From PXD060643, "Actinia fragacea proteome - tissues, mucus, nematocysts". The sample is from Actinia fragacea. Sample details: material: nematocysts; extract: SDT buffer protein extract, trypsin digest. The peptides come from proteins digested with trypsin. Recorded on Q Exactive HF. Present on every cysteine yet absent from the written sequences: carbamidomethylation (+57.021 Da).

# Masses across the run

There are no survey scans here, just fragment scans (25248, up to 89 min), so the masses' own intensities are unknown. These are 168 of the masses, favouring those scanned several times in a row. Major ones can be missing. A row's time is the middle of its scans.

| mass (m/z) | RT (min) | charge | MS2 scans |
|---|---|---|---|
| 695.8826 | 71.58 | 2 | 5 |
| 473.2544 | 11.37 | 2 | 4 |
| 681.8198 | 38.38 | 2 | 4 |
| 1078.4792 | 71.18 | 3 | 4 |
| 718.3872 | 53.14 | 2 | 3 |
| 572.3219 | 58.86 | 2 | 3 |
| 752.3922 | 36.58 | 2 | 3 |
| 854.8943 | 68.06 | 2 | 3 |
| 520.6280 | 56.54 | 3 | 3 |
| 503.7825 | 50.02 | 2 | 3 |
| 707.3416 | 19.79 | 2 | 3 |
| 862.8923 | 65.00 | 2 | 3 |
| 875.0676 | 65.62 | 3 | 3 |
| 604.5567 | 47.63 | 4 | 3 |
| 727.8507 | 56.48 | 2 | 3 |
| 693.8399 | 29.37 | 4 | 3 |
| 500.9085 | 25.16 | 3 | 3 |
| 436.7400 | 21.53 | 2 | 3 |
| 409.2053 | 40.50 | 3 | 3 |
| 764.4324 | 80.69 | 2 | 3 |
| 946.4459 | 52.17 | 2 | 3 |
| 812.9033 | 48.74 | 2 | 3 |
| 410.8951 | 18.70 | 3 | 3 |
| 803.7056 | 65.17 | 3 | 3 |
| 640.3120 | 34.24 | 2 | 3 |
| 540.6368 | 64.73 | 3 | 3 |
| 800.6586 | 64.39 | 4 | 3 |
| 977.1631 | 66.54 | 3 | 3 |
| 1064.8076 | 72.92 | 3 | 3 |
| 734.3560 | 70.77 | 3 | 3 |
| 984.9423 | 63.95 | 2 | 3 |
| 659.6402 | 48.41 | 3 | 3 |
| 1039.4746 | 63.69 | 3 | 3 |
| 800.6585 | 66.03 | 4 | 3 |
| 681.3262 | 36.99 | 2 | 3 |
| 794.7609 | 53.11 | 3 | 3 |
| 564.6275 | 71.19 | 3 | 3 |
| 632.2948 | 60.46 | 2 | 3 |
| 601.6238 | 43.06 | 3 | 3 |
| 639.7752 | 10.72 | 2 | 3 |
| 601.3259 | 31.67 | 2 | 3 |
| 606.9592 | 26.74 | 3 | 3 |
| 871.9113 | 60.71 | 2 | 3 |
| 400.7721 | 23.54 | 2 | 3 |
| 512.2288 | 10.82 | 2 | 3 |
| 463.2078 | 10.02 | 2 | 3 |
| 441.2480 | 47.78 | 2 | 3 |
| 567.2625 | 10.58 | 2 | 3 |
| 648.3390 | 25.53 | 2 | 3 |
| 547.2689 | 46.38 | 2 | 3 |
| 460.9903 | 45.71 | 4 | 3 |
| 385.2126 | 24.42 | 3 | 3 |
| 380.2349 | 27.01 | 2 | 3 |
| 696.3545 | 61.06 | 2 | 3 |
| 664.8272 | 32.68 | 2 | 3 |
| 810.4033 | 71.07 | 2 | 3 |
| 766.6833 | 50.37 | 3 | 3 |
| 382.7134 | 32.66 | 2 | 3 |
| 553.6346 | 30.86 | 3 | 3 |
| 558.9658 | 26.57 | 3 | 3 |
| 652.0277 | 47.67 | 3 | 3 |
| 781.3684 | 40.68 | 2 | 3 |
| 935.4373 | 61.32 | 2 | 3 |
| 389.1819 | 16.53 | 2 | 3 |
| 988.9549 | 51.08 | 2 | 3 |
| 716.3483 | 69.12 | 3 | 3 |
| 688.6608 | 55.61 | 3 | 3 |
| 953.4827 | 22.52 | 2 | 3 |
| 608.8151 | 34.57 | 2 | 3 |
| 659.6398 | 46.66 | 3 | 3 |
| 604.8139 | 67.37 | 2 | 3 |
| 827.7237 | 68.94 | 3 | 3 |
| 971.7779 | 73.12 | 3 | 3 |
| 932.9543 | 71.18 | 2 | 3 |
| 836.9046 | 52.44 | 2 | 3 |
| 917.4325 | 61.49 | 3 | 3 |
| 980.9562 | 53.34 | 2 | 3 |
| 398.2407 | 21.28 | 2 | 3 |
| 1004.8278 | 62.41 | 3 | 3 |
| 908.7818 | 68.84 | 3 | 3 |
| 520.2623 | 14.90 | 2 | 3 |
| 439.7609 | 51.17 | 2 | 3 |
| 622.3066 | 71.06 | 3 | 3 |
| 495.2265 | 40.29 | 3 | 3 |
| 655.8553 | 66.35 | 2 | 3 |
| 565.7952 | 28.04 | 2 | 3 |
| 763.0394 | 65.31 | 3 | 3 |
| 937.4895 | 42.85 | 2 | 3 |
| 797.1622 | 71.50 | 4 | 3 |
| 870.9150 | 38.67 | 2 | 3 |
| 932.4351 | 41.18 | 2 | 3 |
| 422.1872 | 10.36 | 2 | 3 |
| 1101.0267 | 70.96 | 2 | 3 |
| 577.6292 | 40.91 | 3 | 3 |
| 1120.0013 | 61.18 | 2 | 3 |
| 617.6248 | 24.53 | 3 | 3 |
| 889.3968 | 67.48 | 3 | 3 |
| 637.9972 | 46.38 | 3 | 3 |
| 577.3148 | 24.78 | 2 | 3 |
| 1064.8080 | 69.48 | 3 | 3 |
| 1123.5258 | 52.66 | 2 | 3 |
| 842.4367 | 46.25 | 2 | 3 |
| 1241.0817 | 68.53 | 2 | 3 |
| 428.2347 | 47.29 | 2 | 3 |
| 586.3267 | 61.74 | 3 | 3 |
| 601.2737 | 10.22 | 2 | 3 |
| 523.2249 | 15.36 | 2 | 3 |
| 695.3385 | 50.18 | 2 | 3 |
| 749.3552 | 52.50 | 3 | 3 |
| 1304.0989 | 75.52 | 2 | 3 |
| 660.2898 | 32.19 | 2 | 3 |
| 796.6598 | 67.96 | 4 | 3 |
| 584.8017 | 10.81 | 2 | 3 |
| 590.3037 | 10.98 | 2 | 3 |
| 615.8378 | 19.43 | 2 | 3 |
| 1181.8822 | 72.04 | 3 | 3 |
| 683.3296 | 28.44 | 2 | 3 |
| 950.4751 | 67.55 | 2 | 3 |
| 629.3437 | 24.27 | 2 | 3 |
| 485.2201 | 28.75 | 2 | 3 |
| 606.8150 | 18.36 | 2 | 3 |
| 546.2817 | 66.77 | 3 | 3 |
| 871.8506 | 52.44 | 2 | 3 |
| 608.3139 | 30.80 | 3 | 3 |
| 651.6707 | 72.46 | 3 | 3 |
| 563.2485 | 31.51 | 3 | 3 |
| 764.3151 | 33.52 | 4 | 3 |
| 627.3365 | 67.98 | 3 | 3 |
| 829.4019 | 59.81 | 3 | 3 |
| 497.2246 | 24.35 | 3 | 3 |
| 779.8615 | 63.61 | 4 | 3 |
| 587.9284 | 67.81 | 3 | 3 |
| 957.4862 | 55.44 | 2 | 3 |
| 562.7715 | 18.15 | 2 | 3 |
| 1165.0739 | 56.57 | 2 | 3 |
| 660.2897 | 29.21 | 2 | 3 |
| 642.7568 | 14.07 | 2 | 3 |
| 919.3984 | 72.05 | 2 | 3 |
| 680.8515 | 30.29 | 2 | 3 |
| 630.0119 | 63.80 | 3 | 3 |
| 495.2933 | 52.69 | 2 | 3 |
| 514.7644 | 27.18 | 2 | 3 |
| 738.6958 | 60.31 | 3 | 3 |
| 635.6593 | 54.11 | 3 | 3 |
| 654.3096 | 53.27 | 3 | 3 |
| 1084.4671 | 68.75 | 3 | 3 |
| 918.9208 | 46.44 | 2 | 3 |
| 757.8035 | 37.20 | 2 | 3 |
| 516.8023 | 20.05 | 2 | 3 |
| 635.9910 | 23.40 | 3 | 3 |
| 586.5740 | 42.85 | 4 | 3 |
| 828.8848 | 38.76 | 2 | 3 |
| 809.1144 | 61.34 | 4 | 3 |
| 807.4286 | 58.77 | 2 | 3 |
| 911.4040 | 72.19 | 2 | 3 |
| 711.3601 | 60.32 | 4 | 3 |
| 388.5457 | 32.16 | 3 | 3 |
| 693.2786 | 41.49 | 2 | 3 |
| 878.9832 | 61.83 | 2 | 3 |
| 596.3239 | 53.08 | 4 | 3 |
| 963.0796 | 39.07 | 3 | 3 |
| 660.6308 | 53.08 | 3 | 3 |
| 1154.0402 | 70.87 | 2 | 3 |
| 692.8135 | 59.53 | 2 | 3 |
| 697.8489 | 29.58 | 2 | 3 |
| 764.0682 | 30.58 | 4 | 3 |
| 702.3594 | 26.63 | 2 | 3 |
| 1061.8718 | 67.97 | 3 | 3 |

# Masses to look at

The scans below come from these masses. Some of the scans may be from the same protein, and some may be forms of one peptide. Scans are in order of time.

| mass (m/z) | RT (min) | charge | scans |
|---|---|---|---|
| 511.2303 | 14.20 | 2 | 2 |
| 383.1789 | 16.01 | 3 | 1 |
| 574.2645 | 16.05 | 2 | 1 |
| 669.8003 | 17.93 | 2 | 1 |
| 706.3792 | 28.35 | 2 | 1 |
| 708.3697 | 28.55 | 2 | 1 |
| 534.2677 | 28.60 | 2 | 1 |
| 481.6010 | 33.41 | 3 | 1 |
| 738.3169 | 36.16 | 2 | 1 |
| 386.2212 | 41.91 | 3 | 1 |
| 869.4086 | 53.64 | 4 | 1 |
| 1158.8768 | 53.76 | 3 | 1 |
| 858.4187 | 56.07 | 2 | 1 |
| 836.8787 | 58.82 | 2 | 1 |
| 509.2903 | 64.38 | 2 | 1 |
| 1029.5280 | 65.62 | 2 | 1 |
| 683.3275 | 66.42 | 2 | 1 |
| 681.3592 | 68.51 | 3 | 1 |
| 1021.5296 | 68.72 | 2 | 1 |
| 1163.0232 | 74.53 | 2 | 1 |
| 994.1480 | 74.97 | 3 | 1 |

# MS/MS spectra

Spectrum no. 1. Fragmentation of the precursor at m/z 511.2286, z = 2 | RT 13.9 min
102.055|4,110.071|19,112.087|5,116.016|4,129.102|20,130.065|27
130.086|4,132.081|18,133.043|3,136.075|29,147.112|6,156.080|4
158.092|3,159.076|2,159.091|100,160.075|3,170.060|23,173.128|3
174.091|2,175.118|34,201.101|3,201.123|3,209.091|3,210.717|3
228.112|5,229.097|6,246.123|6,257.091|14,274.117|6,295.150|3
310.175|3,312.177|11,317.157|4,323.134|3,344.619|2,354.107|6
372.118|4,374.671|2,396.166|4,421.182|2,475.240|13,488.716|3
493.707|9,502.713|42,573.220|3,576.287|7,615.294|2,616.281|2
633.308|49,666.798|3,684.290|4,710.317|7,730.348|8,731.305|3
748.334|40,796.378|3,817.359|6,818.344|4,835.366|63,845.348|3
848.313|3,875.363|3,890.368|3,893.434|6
Best candidate: WSDGTYHR
Probability correct: 99%
Also possible: none
From: Uncharacterized protein LOC116303199 (LOC116303199, A0A6P8IQL5, Actinia tenebrosa)
Peak labels:
110.071  Imm-H
112.087  Imm-R-NH3
136.075  Imm-Y
158.092  y1-NH3
159.076  int GT
159.091  Imm-W
175.118  y1
246.123  a2
274.117  b2
295.150  y2-NH3
312.177  y2
317.157  y5^2
374.671  y6^2
475.240  y3
502.713  precursor-NH3^2
576.287  y4
615.294  y5-H2O
616.281  y5-NH3
633.308  y5
731.305  y6-NH3
748.334  y6
817.359  y7-H2O
818.344  y7-NH3
835.366  y7

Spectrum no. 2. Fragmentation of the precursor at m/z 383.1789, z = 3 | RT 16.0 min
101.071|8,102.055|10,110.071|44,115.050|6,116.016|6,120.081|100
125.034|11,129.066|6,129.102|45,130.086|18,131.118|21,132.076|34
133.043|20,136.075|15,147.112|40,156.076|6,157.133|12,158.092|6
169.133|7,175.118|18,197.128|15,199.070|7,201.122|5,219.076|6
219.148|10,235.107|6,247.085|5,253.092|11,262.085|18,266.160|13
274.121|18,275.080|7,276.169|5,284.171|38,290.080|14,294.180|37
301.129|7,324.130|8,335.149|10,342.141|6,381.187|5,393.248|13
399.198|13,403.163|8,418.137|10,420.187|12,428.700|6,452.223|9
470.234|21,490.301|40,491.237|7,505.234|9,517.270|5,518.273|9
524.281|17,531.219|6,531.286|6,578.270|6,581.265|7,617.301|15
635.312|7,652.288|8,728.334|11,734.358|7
Best candidate: LCEQFADHK
Probability correct: 99%
Also possible: none
From: Uncharacterized protein LOC116298724 (LOC116298724, A0A6P8IBY6, Actinia tenebrosa)
Peak labels:
101.071  Imm-Q
102.055  Imm-E
110.071  Imm-H
120.081  Imm-F
129.102  y1-H2O
130.086  y1-NH3
133.043  Imm-C(cam)
147.112  y1
266.160  y2-H2O
274.121  b2
284.171  y2
324.130  int ADH
381.187  y3-H2O
399.198  y3
403.163  b3
418.137  int CEQ
428.700  y7-H2O^2
452.223  y4-H2O
470.234  y4
531.219  b4
617.301  y5
728.334  y6-NH3

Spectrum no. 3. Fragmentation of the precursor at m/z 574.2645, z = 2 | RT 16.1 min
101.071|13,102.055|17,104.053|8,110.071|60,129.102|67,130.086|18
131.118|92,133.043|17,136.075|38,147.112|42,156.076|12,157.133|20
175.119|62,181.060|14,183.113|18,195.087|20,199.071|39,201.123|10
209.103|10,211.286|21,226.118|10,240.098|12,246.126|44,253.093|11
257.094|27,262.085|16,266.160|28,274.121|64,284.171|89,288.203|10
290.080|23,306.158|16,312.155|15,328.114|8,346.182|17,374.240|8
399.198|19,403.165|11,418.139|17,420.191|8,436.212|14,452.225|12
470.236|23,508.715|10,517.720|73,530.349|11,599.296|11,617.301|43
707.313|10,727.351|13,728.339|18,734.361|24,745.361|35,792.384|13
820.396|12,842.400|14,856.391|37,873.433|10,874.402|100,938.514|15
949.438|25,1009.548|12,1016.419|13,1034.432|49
Same neutral mass as scan 2, at another charge and at about the same time. Recurring here: that scan's b2, b3, y1, y2, y3, y4 and y5.
Best candidate: LCEQFADHK
Probability correct: 99%
Also possible: none
From: Uncharacterized protein LOC116298724 (LOC116298724, A0A6P8IBY6, Actinia tenebrosa)
Peak labels:
101.071  Imm-Q
102.055  Imm-E
110.071  Imm-H
129.102  y1-H2O
130.086  y1-NH3
133.043  Imm-C(cam)
147.112  y1
246.126  a2
253.093  int DH
262.085  int CE-CO
266.160  y2-H2O
274.121  b2
284.171  y2
290.080  int CE
399.198  y3
403.165  b3
418.139  int CEQ
452.225  y4-H2O
470.236  y4
508.715  y8-H2O^2
517.720  y8^2
599.296  y5-H2O
617.301  y5
727.351  y6-H2O
728.339  y6-NH3
745.361  y6
856.391  y7-H2O
874.402  y7
1016.419  y8-H2O
1034.432  y8

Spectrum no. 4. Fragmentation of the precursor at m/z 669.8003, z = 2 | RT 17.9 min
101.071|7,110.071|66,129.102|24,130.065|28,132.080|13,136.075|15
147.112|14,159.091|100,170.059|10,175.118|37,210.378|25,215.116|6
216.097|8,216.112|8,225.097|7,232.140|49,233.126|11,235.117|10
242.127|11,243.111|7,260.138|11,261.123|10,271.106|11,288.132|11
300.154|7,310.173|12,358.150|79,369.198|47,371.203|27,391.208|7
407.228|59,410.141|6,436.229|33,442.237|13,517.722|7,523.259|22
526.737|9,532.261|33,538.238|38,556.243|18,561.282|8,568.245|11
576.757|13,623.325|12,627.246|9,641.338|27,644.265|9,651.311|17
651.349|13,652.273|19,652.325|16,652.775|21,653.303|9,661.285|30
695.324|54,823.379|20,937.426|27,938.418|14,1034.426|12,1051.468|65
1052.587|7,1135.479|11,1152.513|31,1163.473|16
Best candidate: WTNNQYYHGR
Probability correct: 99%
Also possible: none
From: Uncharacterized protein LOC116303199 (LOC116303199, A0A6P8IQL5, Actinia tenebrosa)
Peak labels:
101.071  Imm-Q
110.071  Imm-H
136.075  Imm-Y
159.091  Imm-W
175.118  y1
216.097  int TN
232.140  y2
260.138  a2
288.132  b2
358.150  int YHG
369.198  y3
517.722  y8-NH3^2
532.261  y4
568.245  y9-NH3^2
576.757  y9^2
627.246  b5-NH3
661.285  precursor-NH3^2
695.324  y5
823.379  y6
937.426  y7
1051.468  y8
1135.479  y9-NH3
1152.513  y9

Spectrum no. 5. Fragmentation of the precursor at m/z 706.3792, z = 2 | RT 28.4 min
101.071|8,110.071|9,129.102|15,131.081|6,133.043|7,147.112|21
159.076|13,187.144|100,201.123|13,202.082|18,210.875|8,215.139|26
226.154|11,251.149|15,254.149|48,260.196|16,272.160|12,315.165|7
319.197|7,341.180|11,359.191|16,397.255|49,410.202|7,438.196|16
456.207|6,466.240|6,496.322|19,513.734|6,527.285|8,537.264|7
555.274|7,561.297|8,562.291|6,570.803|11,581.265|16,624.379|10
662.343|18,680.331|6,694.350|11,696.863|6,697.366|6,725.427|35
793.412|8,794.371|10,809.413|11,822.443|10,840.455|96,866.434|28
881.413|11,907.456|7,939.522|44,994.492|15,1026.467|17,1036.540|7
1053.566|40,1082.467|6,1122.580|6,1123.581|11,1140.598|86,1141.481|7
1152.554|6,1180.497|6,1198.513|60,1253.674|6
Best candidate: GTISNVDTQVHIK
Probability correct: 99%
Also possible: none
From: Uncharacterized protein LOC116303199 (LOC116303199, A0A6P8IQL5, Actinia tenebrosa)
Peak labels:
101.071  Imm-Q
110.071  Imm-H
129.102  y1-H2O
131.081  a2
147.112  y1
159.076  b2
201.123  int IS
202.082  int SN
251.149  int HI
254.149  b3-H2O
260.196  y2
272.160  b3
315.165  int ISN
341.180  b4-H2O
359.191  b4
397.255  y3
456.207  b5-NH3
466.240  int TQVH
496.322  y4
527.285  y9^2
555.274  b6-NH3
562.291  y10-NH3^2
570.803  y10^2
624.379  y5
697.366  precursor-H2O^2
725.427  y6
822.443  y7-H2O
840.455  y7
939.522  y8
1036.540  y9-NH3
1053.566  y9
1122.580  y10-H2O
1140.598  y10
1152.554  b11
1253.674  y11
Probably co-isolated: TLGDCGFTNQTAK (2+), giving b2 215.139, y3 319.197, y5 561.297, y6 662.343, y7 809.413, y8 866.434, y9 1026.467, y11 1198.513

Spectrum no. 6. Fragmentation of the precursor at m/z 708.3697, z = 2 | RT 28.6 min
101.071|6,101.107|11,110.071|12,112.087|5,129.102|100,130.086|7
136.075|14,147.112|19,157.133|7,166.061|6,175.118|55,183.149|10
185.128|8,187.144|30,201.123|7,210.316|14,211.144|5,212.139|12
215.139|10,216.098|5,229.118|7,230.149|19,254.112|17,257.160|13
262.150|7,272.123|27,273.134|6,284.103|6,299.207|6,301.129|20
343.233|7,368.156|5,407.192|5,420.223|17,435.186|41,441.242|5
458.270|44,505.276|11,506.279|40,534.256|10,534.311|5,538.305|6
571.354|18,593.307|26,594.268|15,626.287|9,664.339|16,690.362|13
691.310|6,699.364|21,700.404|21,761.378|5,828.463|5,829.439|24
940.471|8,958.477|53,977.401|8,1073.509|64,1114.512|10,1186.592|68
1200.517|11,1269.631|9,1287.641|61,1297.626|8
Best candidate: none found

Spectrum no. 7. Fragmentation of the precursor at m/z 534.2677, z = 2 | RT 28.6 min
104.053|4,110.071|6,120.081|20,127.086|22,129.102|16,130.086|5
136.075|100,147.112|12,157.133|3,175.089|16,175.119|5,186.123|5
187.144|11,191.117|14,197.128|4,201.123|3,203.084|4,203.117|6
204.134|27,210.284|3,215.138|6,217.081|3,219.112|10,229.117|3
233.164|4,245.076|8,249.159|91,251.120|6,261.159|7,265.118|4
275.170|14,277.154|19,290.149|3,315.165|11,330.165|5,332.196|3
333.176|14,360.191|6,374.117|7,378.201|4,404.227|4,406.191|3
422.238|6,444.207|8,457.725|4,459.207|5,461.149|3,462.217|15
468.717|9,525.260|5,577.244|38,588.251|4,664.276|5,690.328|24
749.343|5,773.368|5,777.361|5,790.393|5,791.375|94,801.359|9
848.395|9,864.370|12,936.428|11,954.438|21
Best candidate: LYTIDEEGK
Probability correct: 99%
Also possible: none
From: Uncharacterized protein LOC116298724 (LOC116298724, A0A6P8IBY6, Actinia tenebrosa)
Peak labels:
129.102  y1-H2O
130.086  y1-NH3
136.075  Imm-Y
147.112  y1
186.123  y2-H2O
187.144  int TI-CO
197.128  int TI-H2O
201.123  int ID-CO
204.134  y2
215.138  int TI
217.081  int DE-CO
229.117  int ID
245.076  int DE
249.159  a2
265.118  int YT
277.154  b2
315.165  y3-H2O
330.165  int TID
333.176  y3
360.191  b3-H2O
374.117  int DEE
378.201  b3
444.207  y4-H2O
459.207  int TIDE
462.217  y4
468.717  y8-H2O^2
525.260  precursor-H2O^2
577.244  y5
690.328  y6
773.368  y7-H2O
791.375  y7
936.428  y8-H2O
954.438  y8
Probably co-isolated: AFALEESGDK (2+), giving b2 219.112, b3 290.149, y4 406.191, y6 664.276, y7 777.361, y8 848.395

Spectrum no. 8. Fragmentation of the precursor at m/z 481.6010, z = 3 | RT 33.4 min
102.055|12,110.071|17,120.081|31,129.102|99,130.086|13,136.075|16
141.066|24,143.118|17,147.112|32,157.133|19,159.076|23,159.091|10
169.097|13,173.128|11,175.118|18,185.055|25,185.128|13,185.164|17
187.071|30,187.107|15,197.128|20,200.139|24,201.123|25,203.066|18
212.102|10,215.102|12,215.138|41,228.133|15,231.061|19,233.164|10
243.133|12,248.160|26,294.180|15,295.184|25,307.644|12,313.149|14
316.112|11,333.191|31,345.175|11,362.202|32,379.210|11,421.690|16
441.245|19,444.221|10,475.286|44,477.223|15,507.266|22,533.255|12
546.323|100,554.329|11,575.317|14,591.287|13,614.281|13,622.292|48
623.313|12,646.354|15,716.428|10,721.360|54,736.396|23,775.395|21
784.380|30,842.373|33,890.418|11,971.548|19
Best candidate: DDIKPASGLALNTK
Probability correct: 99%
Also possible: none
From: Uncharacterized protein LOC116287130 isoform X1 (LOC116287130, A0A6P8HAV6, Actinia tenebrosa)
Peak labels:
129.102  y1-H2O
130.086  y1-NH3
147.112  y1
203.066  a2
231.061  b2
248.160  y2
313.149  int PASG
345.175  y3-NH3
362.202  y3
475.286  y4
546.323  y5
716.428  y7
784.380  b8
971.548  y10

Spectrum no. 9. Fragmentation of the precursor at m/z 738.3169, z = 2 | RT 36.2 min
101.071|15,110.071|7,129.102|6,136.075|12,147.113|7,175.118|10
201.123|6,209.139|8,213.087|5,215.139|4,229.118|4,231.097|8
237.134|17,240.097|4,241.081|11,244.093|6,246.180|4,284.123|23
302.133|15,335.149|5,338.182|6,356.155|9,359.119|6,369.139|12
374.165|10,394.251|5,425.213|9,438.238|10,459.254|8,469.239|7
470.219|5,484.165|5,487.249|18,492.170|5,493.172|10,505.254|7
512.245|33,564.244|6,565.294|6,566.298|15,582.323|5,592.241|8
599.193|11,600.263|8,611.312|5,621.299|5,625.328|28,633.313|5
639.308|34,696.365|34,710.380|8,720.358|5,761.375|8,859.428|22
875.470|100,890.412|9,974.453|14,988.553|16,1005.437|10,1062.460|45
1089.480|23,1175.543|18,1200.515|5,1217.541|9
Best candidate: not identified
Several fragments fit a peptide of similar m/z: DSVLGDEQQGICR (2+), giving y1 175.118, b3 302.133, y2 335.149, y4 505.254, y5 633.313, y6 761.375, y7 890.412, y8 1005.437, y9 1062.460, y10 1175.543

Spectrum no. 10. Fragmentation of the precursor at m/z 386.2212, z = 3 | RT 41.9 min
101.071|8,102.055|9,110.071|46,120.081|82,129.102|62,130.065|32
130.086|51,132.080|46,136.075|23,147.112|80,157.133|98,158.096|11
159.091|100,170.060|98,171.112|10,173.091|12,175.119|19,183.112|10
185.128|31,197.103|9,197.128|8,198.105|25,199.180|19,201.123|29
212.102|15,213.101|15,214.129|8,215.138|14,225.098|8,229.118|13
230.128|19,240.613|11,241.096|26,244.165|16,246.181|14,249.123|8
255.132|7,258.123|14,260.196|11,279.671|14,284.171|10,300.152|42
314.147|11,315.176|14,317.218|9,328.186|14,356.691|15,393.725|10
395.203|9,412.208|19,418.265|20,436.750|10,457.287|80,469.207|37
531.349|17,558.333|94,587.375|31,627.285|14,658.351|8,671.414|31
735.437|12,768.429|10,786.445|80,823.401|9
Best candidate: WAIDLTGRPK
Probability correct: 99%
Also possible: none
From: ER membrane protein complex subunit 4 (LOC116295846, A0A6P8HWB4, Actinia tenebrosa)
Peak labels:
129.102  y1-H2O
130.086  y1-NH3
147.112  y1
159.091  Imm-W
230.128  a2
244.165  y2
258.123  b2
279.671  y5^2
300.152  int AID
315.176  int TGR
393.725  y7^2
457.287  y4
558.333  y5
671.414  y6
768.429  y7-H2O
786.445  y7

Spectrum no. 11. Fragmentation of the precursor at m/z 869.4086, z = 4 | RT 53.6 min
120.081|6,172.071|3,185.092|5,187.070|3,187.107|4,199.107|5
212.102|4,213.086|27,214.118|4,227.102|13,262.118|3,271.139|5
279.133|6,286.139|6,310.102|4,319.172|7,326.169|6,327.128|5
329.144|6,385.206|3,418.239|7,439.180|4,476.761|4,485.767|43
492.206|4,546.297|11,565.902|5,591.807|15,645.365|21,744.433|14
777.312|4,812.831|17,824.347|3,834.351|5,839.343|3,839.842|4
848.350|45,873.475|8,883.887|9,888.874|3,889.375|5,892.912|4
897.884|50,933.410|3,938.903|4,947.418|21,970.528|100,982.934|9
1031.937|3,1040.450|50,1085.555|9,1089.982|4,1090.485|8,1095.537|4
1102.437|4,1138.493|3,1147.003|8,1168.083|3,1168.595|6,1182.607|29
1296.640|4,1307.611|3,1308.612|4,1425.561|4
Best candidate: FNDGDTISHDAHDQAAVVADVNPDPEVVQVGSR
Probability correct: 99%
Also possible: none
From: Uncharacterized protein LOC116303199 (LOC116303199, A0A6P8IQL5, Actinia tenebrosa)
Peak labels:
120.081  Imm-F
185.092  int PD-CO
187.070  int DA
199.107  int PE-CO
212.102  int NP
213.086  int PD
214.118  int VN
227.102  int PE
262.118  b2
271.139  int QAA
286.139  int VAD
319.172  y3
326.169  int PEV
327.128  int NPD
329.144  int DVN
385.206  int VVAD
418.239  y4
439.180  int PDPE
476.761  y9-H2O^2
485.767  y9^2
546.297  y5
565.902  b16^3
591.807  y11^2
645.365  y6
744.433  y7
777.312  b14^2
812.831  b15^2
839.343  b16-H2O^2
839.842  b16-NH3^2
848.350  b16^2
873.475  y8
888.874  b17-H2O^2
889.375  b17-NH3^2
897.884  b17^2
938.903  b18-NH3^2
947.418  b18^2
970.528  y9
982.934  b19^2
1031.937  b20-NH3^2
1040.450  b20^2
1085.555  y10
1089.982  b21^2
1090.485  b21^2 M+1
1102.437  b10
1138.493  b22-NH3^2
1147.003  b22^2
1182.607  y11
1296.640  y12
1425.561  b13

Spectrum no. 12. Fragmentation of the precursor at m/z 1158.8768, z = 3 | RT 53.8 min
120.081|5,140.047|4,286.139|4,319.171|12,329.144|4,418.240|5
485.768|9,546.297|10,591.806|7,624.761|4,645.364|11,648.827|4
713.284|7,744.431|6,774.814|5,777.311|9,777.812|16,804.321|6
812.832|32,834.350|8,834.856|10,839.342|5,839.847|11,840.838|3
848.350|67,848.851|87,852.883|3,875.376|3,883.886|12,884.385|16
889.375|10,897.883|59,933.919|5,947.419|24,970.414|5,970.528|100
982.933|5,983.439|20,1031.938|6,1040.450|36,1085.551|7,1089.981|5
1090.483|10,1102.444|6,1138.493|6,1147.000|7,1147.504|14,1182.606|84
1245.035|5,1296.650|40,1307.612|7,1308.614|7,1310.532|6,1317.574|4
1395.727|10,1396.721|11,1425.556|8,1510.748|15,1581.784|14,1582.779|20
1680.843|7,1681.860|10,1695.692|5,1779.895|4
The same neutral mass as scan 11, in a different charge state and at about the same time. The peaks in common include scan 11's y6, y7, y9, y9^2, y10, y11, y11^2 and y12.
Best candidate: FNDGDTISHDAHDQAAVVADVNPDPEVVQVGSR
Probability correct: 99%
Also possible: none
From: Uncharacterized protein LOC116303199 (LOC116303199, A0A6P8IQL5, Actinia tenebrosa)
Peak labels:
120.081  Imm-F
286.139  int VAD
319.171  y3
329.144  int DVN
418.240  y4
485.768  y9^2
546.297  y5
591.806  y11^2
645.364  y6
648.827  y12^2
713.284  b13^2
744.431  y7
777.311  b14^2
777.812  b14^2 M+1
804.321  b15-NH3^2
812.832  b15^2
839.342  b16-H2O^2
848.350  b16^2
848.851  b16^2 M+1
889.375  b17-NH3^2
897.883  b17^2
947.419  b18^2
970.528  y9
982.933  b19^2
1031.938  b20-NH3^2
1040.450  b20^2
1085.551  y10
1089.981  b21^2
1090.483  b21^2 M+1
1102.444  b10
1138.493  b22-NH3^2
1147.000  b22^2
1147.504  b22^2 M+1
1182.606  y11
1296.650  y12
1310.532  b12
1395.727  y13
1396.721  y13 M+1
1425.556  b13
1510.748  y14
1581.784  y15
1582.779  y15 M+1
1680.843  y16
1681.860  y16 M+1
1695.692  b16

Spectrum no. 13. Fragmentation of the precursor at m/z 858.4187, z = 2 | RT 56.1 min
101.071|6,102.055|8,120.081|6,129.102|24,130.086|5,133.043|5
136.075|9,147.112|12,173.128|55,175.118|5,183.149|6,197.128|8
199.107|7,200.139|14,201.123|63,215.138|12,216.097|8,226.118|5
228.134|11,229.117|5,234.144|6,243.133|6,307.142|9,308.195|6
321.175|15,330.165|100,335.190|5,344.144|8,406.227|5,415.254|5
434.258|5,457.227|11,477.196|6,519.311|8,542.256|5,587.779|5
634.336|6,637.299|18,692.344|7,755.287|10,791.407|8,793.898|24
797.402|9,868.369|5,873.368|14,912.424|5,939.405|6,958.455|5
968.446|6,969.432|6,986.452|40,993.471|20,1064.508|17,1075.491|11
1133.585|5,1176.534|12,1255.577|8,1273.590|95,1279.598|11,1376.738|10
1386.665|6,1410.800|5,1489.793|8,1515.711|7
Best candidate: TVEIPTYDYDIASTK
Probability correct: 99%
Also possible: none
From: uridine/cytidine kinase (LOC116288210, A0A6P8H5Y1, Actinia tenebrosa)
Peak labels:
102.055  Imm-E
129.102  y1-H2O
130.086  y1-NH3
136.075  Imm-Y
147.112  y1
173.128  a2
199.107  int PT
201.123  b2
215.138  int EI-CO
229.117  int VE
243.133  int EI
330.165  b3
335.190  y3
406.227  y4
477.196  int PTYD
519.311  y5
634.336  y6
637.299  y11^2
755.287  int PTYDYD
797.402  y7
912.424  y8
1075.491  y9
1176.534  y10
1255.577  y11-H2O
1273.590  y11
1386.665  y12
1515.711  y13

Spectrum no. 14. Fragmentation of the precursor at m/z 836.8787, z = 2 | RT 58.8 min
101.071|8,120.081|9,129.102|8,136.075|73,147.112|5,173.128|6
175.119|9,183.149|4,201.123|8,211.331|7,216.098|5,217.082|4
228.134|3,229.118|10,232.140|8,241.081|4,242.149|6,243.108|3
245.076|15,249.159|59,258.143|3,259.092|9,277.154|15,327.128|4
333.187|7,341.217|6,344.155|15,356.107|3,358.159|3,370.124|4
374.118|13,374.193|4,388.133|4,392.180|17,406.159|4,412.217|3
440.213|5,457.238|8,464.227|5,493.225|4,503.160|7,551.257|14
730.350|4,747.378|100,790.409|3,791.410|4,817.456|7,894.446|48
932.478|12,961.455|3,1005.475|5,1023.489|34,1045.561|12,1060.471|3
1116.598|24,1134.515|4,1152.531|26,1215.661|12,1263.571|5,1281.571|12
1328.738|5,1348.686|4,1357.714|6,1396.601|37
Best candidate: YLDEEEFPVSMTGR
Probability correct: 99%
Also possible: none
From: Uncharacterized protein LOC116287130 isoform X1 (LOC116287130, A0A6P8HAV6, Actinia tenebrosa)
Peak labels:
120.081  Imm-F
136.075  Imm-Y
175.119  y1
201.123  int LD-CO
217.082  int DE-CO
229.118  int LD
232.140  y2
241.081  int EE-H2O
245.076  int DE
249.159  a2
259.092  int EE
277.154  b2
333.187  y3
356.107  int DEE-H2O
358.159  int LDE
370.124  int EEE-H2O
374.118  int DEE
374.193  y7^2
388.133  int EEE
392.180  b3
406.159  int EEF
464.227  y4
503.160  int DEEE
551.257  y5
730.350  y7-NH3
747.378  y7
894.446  y8
1005.475  y9-H2O
1023.489  y9
1134.515  y10-H2O
1152.531  y10
1263.571  y11-H2O
1281.571  y11
1396.601  y12

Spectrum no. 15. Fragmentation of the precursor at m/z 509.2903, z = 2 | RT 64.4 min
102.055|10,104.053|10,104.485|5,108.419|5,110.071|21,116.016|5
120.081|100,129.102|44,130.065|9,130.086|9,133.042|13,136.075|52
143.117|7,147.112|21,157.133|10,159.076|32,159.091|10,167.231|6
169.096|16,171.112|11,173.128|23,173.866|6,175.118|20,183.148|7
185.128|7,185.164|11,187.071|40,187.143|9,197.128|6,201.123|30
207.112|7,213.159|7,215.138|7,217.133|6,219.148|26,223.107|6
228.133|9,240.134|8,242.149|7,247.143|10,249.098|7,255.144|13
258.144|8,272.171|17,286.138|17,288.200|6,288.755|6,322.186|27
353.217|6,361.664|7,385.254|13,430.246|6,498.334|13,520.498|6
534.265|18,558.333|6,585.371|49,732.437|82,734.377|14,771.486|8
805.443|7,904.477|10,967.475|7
Best candidate: DAVFSILPR
Probability correct: 99%
Also possible: none
From: EGF domain-specific O-linked N-acetylglucosamine transferase (LOC116301199, A0A6P8IH81, Actinia tenebrosa)
Peak labels:
120.081  Imm-F
143.117  int AV-CO
159.076  a2
171.112  int AV
173.128  int SI-CO
175.118  y1
187.071  b2
201.123  int SI
219.148  int VF-CO
247.143  int VF
255.144  y2-NH3
258.144  a3
272.171  y2
286.138  b3
385.254  y3
498.334  y4
585.371  y5
732.437  y6

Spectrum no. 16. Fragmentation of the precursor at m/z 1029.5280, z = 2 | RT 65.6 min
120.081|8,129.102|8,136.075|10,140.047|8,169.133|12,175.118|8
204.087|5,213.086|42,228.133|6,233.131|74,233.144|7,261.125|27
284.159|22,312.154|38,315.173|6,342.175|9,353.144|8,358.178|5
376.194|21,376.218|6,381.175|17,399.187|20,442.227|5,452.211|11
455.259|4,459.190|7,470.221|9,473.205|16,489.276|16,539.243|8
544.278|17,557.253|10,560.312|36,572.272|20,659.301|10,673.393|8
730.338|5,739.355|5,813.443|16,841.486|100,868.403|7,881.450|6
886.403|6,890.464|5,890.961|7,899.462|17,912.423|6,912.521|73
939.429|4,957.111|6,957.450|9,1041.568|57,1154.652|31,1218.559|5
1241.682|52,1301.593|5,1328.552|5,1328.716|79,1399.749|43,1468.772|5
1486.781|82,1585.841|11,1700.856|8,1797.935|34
Best candidate: M[+15.9949]LPDVSASSLEAPAIAINSR
Probability correct: 99%
Also possible: none
From: Uncharacterized protein LOC116303199 (LOC116303199, A0A6P8IQL5, Actinia tenebrosa)
Peak labels:
175.118  y1
213.086  int PD
228.133  int IN
233.131  a2
261.125  b2
312.154  int PDV
358.178  b3
376.194  y3
399.187  int PDVS
470.221  int PDVSA
473.205  b4
489.276  y4
544.278  a5
557.253  int PDVSAS
560.312  y5
572.272  b5
659.301  b6
673.393  y6
730.338  b7
841.486  y8
886.403  b9-H2O
890.464  y18-H2O^2
890.961  y18-NH3^2
899.462  y18^2
912.521  y9
1041.568  y10
1154.652  y11
1241.682  y12
1328.716  y13
1399.749  y14
1468.772  y15-H2O
1486.781  y15
1585.841  y16
1700.856  y17
1797.935  y18

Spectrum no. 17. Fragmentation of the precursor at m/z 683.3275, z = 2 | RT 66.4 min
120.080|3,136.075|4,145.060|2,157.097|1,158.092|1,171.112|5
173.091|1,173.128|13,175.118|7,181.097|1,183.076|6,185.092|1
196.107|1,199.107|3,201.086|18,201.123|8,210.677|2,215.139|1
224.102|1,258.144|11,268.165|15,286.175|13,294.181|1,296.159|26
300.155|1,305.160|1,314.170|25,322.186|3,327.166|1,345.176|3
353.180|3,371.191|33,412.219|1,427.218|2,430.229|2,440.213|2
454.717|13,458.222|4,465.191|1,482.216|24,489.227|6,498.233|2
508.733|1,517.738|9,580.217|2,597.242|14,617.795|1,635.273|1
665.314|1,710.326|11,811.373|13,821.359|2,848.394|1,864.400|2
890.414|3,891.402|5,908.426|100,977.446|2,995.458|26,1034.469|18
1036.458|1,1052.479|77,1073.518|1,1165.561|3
Best candidate: [+42.0106]-ASLGSPTLDCFR
Probability correct: 99%
Also possible: none
From: Uncharacterized protein LOC116303199 (LOC116303199, A0A6P8IQL5, Actinia tenebrosa)
Peak labels:
120.080  Imm-F
145.060  int GS
157.097  int SP-CO
158.092  y1-NH3
171.112  int LG
173.091  a2
173.128  int SL-CO
175.118  y1
181.097  int PT-H2O
183.076  b2-H2O
185.092  int SP
199.107  int PT
201.086  b2
201.123  int SL
215.139  int TL
258.144  int SLG
286.175  a3
296.159  b3-H2O
305.160  y2-NH3
314.170  b3
322.186  y2
345.176  int SLGS
353.180  b4-H2O
371.191  b4
427.218  int PTLD
430.229  a5
440.213  b5-H2O
454.717  y7^2
458.222  b5
465.191  y3-NH3
482.216  y3
489.227  y8-H2O^2
498.233  y8^2
517.738  y9-H2O^2
580.217  y4-NH3
597.242  y4
617.795  y11-H2O^2
710.326  y5
811.373  y6
890.414  y7-H2O
891.402  y7-NH3
908.426  y7
977.446  y8-H2O
995.458  y8
1034.469  y9-H2O
1052.479  y9
1165.561  y10

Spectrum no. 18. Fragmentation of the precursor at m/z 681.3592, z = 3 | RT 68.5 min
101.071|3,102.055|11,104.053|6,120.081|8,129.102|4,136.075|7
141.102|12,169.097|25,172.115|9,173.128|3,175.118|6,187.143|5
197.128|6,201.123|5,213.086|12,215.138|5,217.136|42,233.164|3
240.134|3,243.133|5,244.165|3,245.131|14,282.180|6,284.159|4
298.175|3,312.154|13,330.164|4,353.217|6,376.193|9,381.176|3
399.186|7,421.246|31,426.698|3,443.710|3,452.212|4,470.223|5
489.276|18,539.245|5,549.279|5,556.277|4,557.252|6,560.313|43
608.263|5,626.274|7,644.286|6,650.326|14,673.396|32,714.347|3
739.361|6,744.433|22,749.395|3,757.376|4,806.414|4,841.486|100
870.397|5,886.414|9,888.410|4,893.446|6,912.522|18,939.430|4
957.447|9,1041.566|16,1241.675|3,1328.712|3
Compared with scan 16, the neutral mass is about 15.99 Da lighter. Recurring here: that scan's y4, y5, y6, y8, y9, y10, y12 and y13. Moved by the same mass: scan 16's b5 to 556.277, b7 to 714.347.
Best candidate: MLPDVSASSLEAPAIAINSR
Probability correct: 99%
Also possible: none
From: Uncharacterized protein LOC116303199 (LOC116303199, A0A6P8IQL5, Actinia tenebrosa)
Peak labels:
102.055  Imm-E
104.053  Imm-M
141.102  int AP-CO
169.097  int AP
173.128  int SL-CO
175.118  y1
201.123  int SL
213.086  int PD
215.138  int LE-CO
217.136  a2
240.134  int APA
243.133  int LE
245.131  b2
282.180  int PAI
312.154  int PDV
330.164  int SLE
353.217  int APAI
376.193  y3
399.186  int PDVS
421.246  y8^2
470.223  int PDVSA
489.276  y4
556.277  b5
557.252  int PDVSAS
560.313  y5
673.396  y6
714.347  b7
744.433  y7
841.486  y8
870.397  b9-H2O
888.410  b9
912.522  y9
1041.566  y10
1241.675  y12
1328.712  y13

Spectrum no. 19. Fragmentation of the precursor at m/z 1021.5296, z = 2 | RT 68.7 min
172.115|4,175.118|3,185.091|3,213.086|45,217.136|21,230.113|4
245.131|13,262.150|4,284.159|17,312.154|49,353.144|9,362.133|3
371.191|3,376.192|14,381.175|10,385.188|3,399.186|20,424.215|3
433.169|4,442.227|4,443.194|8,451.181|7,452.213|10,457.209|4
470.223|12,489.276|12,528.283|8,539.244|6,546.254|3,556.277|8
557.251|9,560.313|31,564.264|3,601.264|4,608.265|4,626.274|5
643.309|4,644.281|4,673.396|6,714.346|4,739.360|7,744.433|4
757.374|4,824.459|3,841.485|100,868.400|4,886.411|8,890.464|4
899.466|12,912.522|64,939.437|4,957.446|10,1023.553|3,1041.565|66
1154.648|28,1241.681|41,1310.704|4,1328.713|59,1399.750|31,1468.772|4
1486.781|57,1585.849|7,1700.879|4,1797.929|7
Same neutral mass as scan 18, in a different charge state and at about the same time. Recurring here: scan 18's y5, y6, y7, y8, y9, y10, y12 and y13.
Best candidate: MLPDVSASSLEAPAIAINSR
Probability correct: 99%
Also possible: none
From: Uncharacterized protein LOC116303199 (LOC116303199, A0A6P8IQL5, Actinia tenebrosa)
Peak labels:
175.118  y1
185.091  int PD-CO
213.086  int PD
217.136  a2
245.131  b2
262.150  y2
312.154  int PDV
376.192  y3
399.186  int PDVS
457.209  b4
470.223  int PDVSA
489.276  y4
528.283  a5
556.277  b5
557.251  int PDVSAS
560.313  y5
643.309  b6
673.396  y6
714.346  b7
744.433  y7
824.459  y8-NH3
841.485  y8
890.464  y18-H2O^2
899.466  y18^2
912.522  y9
1023.553  y10-H2O
1041.565  y10
1154.648  y11
1241.681  y12
1310.704  y13-H2O
1328.713  y13
1399.750  y14
1468.772  y15-H2O
1486.781  y15
1585.849  y16
1700.879  y17
1797.929  y18

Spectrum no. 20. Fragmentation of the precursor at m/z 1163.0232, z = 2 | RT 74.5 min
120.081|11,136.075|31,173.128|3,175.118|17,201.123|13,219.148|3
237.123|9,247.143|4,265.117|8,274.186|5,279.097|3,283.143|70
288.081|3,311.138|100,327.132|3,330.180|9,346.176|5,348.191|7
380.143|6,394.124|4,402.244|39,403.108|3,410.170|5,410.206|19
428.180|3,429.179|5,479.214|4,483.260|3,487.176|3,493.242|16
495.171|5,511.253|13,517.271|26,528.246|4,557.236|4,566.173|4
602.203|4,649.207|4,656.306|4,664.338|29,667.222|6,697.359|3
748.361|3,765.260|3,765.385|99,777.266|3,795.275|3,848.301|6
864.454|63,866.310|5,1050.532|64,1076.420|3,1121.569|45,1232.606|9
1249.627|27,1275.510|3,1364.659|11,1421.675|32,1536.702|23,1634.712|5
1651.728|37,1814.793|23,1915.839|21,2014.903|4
Best candidate: YFVTYDDGDQAWVTFDQVR
Probability correct: 99%
Also possible: none
From: Uncharacterized protein LOC116303199 (LOC116303199, A0A6P8IQL5, Actinia tenebrosa)
Peak labels:
120.081  Imm-F
136.075  Imm-Y
173.128  int VT-CO
175.118  y1
201.123  int VT
219.148  int FV-CO
237.123  int TY-CO
247.143  int FV
265.117  int TY
274.186  y2
279.097  int YD
283.143  a2
288.081  int DDG
311.138  b2
330.180  int FVT-H2O
348.191  int FVT
380.143  int TYD
394.124  int YDD
402.244  y3
403.108  int DDGD
410.206  b3
479.214  int VTYD
483.260  a4
493.242  b4-H2O
495.171  int TYDD
511.253  b4
517.271  y4
656.306  b5-H2O
664.338  y5
748.361  y6-NH3
765.385  y6
864.454  y7
1050.532  y8
1076.420  b9
1121.569  y9
1232.606  y10-NH3
1249.627  y10
1275.510  b11
1364.659  y11
1421.675  y12
1536.702  y13
1634.712  y14-NH3
1651.728  y14
1814.793  y15
1915.839  y16
2014.903  y17

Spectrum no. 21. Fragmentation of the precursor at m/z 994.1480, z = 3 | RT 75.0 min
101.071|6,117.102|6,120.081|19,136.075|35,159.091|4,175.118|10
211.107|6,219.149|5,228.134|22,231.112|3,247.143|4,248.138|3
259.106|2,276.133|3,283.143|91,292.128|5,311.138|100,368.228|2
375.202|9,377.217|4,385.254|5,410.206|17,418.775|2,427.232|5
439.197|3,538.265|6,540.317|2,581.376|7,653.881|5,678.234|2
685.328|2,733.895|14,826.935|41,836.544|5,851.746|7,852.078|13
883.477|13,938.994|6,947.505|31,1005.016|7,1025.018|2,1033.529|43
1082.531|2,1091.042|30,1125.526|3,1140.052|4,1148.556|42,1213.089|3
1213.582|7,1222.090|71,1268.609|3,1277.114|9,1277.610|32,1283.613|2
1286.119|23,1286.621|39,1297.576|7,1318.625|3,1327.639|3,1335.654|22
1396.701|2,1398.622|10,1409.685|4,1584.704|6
Best candidate: YFVQFDDGDQIWCNLNEVRPVPLR
Probability correct: 99%
Also possible: none
From: Uncharacterized protein LOC116303199 (LOC116303199, A0A6P8IQL5, Actinia tenebrosa)
Peak labels:
101.071  Imm-Q
120.081  Imm-F
136.075  Imm-Y
159.091  Imm-W
175.118  y1
219.149  int FV-CO
228.134  int VQ
247.143  int FV
248.138  int QF-CO
276.133  int QF
283.143  a2
311.138  b2
368.228  y3-NH3
375.202  int FVQ
385.254  y3
410.206  b3
418.775  y7^2
538.265  b4
540.317  y9^2
581.376  y5
653.881  y11^2
685.328  b5
733.895  y12^2
826.935  y13^2
836.544  y7
883.477  y14^2
938.994  y15-NH3^2
947.505  y15^2
1005.016  y16^2
1025.018  y17-NH3^2
1033.529  y17^2
1082.531  y18-NH3^2
1091.042  y18^2
1140.052  y19-NH3^2
1148.556  y19^2
1213.089  y20-H2O^2
1213.582  y20-NH3^2
1222.090  y20^2
1277.114  y21-H2O^2
1277.610  y21-NH3^2
1286.119  y21^2
1286.621  y21^2 M+1
1335.654  y22^2

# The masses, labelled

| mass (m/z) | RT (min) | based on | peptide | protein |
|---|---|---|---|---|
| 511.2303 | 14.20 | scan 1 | WSDGTYHR | Uncharacterized protein LOC116303199 (A0A6P8IQL5) |
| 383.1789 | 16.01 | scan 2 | LCEQFADHK | Uncharacterized protein LOC116298724 (A0A6P8IBY6) |
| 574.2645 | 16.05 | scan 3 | LCEQFADHK | Uncharacterized protein LOC116298724 (A0A6P8IBY6) |
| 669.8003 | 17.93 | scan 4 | WTNNQYYHGR | Uncharacterized protein LOC116303199 (A0A6P8IQL5) |
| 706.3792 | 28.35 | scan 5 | GTISNVDTQVHIK | Uncharacterized protein LOC116303199 (A0A6P8IQL5) |
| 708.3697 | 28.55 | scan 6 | unknown | - |
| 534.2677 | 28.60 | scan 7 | LYTIDEEGK | Uncharacterized protein LOC116298724 (A0A6P8IBY6) |
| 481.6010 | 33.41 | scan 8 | DDIKPASGLALNTK | Uncharacterized protein LOC116287130 isoform X1 (A0A6P8HAV6) |
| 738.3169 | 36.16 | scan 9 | unknown | - |
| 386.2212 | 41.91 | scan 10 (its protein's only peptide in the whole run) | WAIDLTGRPK | ER membrane protein complex subunit 4 (A0A6P8HWB4) (rests on one peptide) |
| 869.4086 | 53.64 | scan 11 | FNDGDTISHDAHDQAAVVADVNPDPEVVQVGSR | Uncharacterized protein LOC116303199 (A0A6P8IQL5) |
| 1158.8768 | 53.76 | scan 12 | FNDGDTISHDAHDQAAVVADVNPDPEVVQVGSR | Uncharacterized protein LOC116303199 (A0A6P8IQL5) |
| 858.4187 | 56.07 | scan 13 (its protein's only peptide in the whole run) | TVEIPTYDYDIASTK | uridine/cytidine kinase (A0A6P8H5Y1) (rests on one peptide) |
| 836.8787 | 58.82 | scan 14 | YLDEEEFPVSMTGR | Uncharacterized protein LOC116287130 isoform X1 (A0A6P8HAV6) |
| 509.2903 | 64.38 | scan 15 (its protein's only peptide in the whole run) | DAVFSILPR | EGF domain-specific O-linked N-acetylglucosamine transferase (A0A6P8IH81) (rests on one peptide) |
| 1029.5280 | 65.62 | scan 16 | M[+15.9949]LPDVSASSLEAPAIAINSR | Uncharacterized protein LOC116303199 (A0A6P8IQL5) |
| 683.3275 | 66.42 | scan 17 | [+42.0106]-ASLGSPTLDCFR | Uncharacterized protein LOC116303199 (A0A6P8IQL5) |
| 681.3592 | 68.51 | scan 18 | MLPDVSASSLEAPAIAINSR | Uncharacterized protein LOC116303199 (A0A6P8IQL5) |
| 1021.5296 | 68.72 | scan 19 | MLPDVSASSLEAPAIAINSR | Uncharacterized protein LOC116303199 (A0A6P8IQL5) |
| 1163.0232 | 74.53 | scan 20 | YFVTYDDGDQAWVTFDQVR | Uncharacterized protein LOC116303199 (A0A6P8IQL5) |
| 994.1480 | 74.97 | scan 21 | YFVQFDDGDQIWCNLNEVRPVPLR | Uncharacterized protein LOC116303199 (A0A6P8IQL5) |

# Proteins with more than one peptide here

- Scans 1, 4, 5, 11, 12, 16, 17, 18, 19, 20 and 21: 8 peptides of Uncharacterized protein LOC116303199 (LOC116303199, A0A6P8IQL5, Actinia tenebrosa). These scans cover residues 2-13, 60-113, 161-180, 267-290, 302-311 and 385-403 of its 734 residues.
- Scans 2, 3 and 7: 2 peptides of Uncharacterized protein LOC116298724 (LOC116298724, A0A6P8IBY6, Actinia tenebrosa). These scans cover residues 76-84 and 146-154 of its 168 residues.
- Scans 8 and 14: 2 peptides of Uncharacterized protein LOC116287130 isoform X1 (LOC116287130, A0A6P8HAV6, Actinia tenebrosa). These scans cover residues 176-189 and 822-835 of its 892 residues.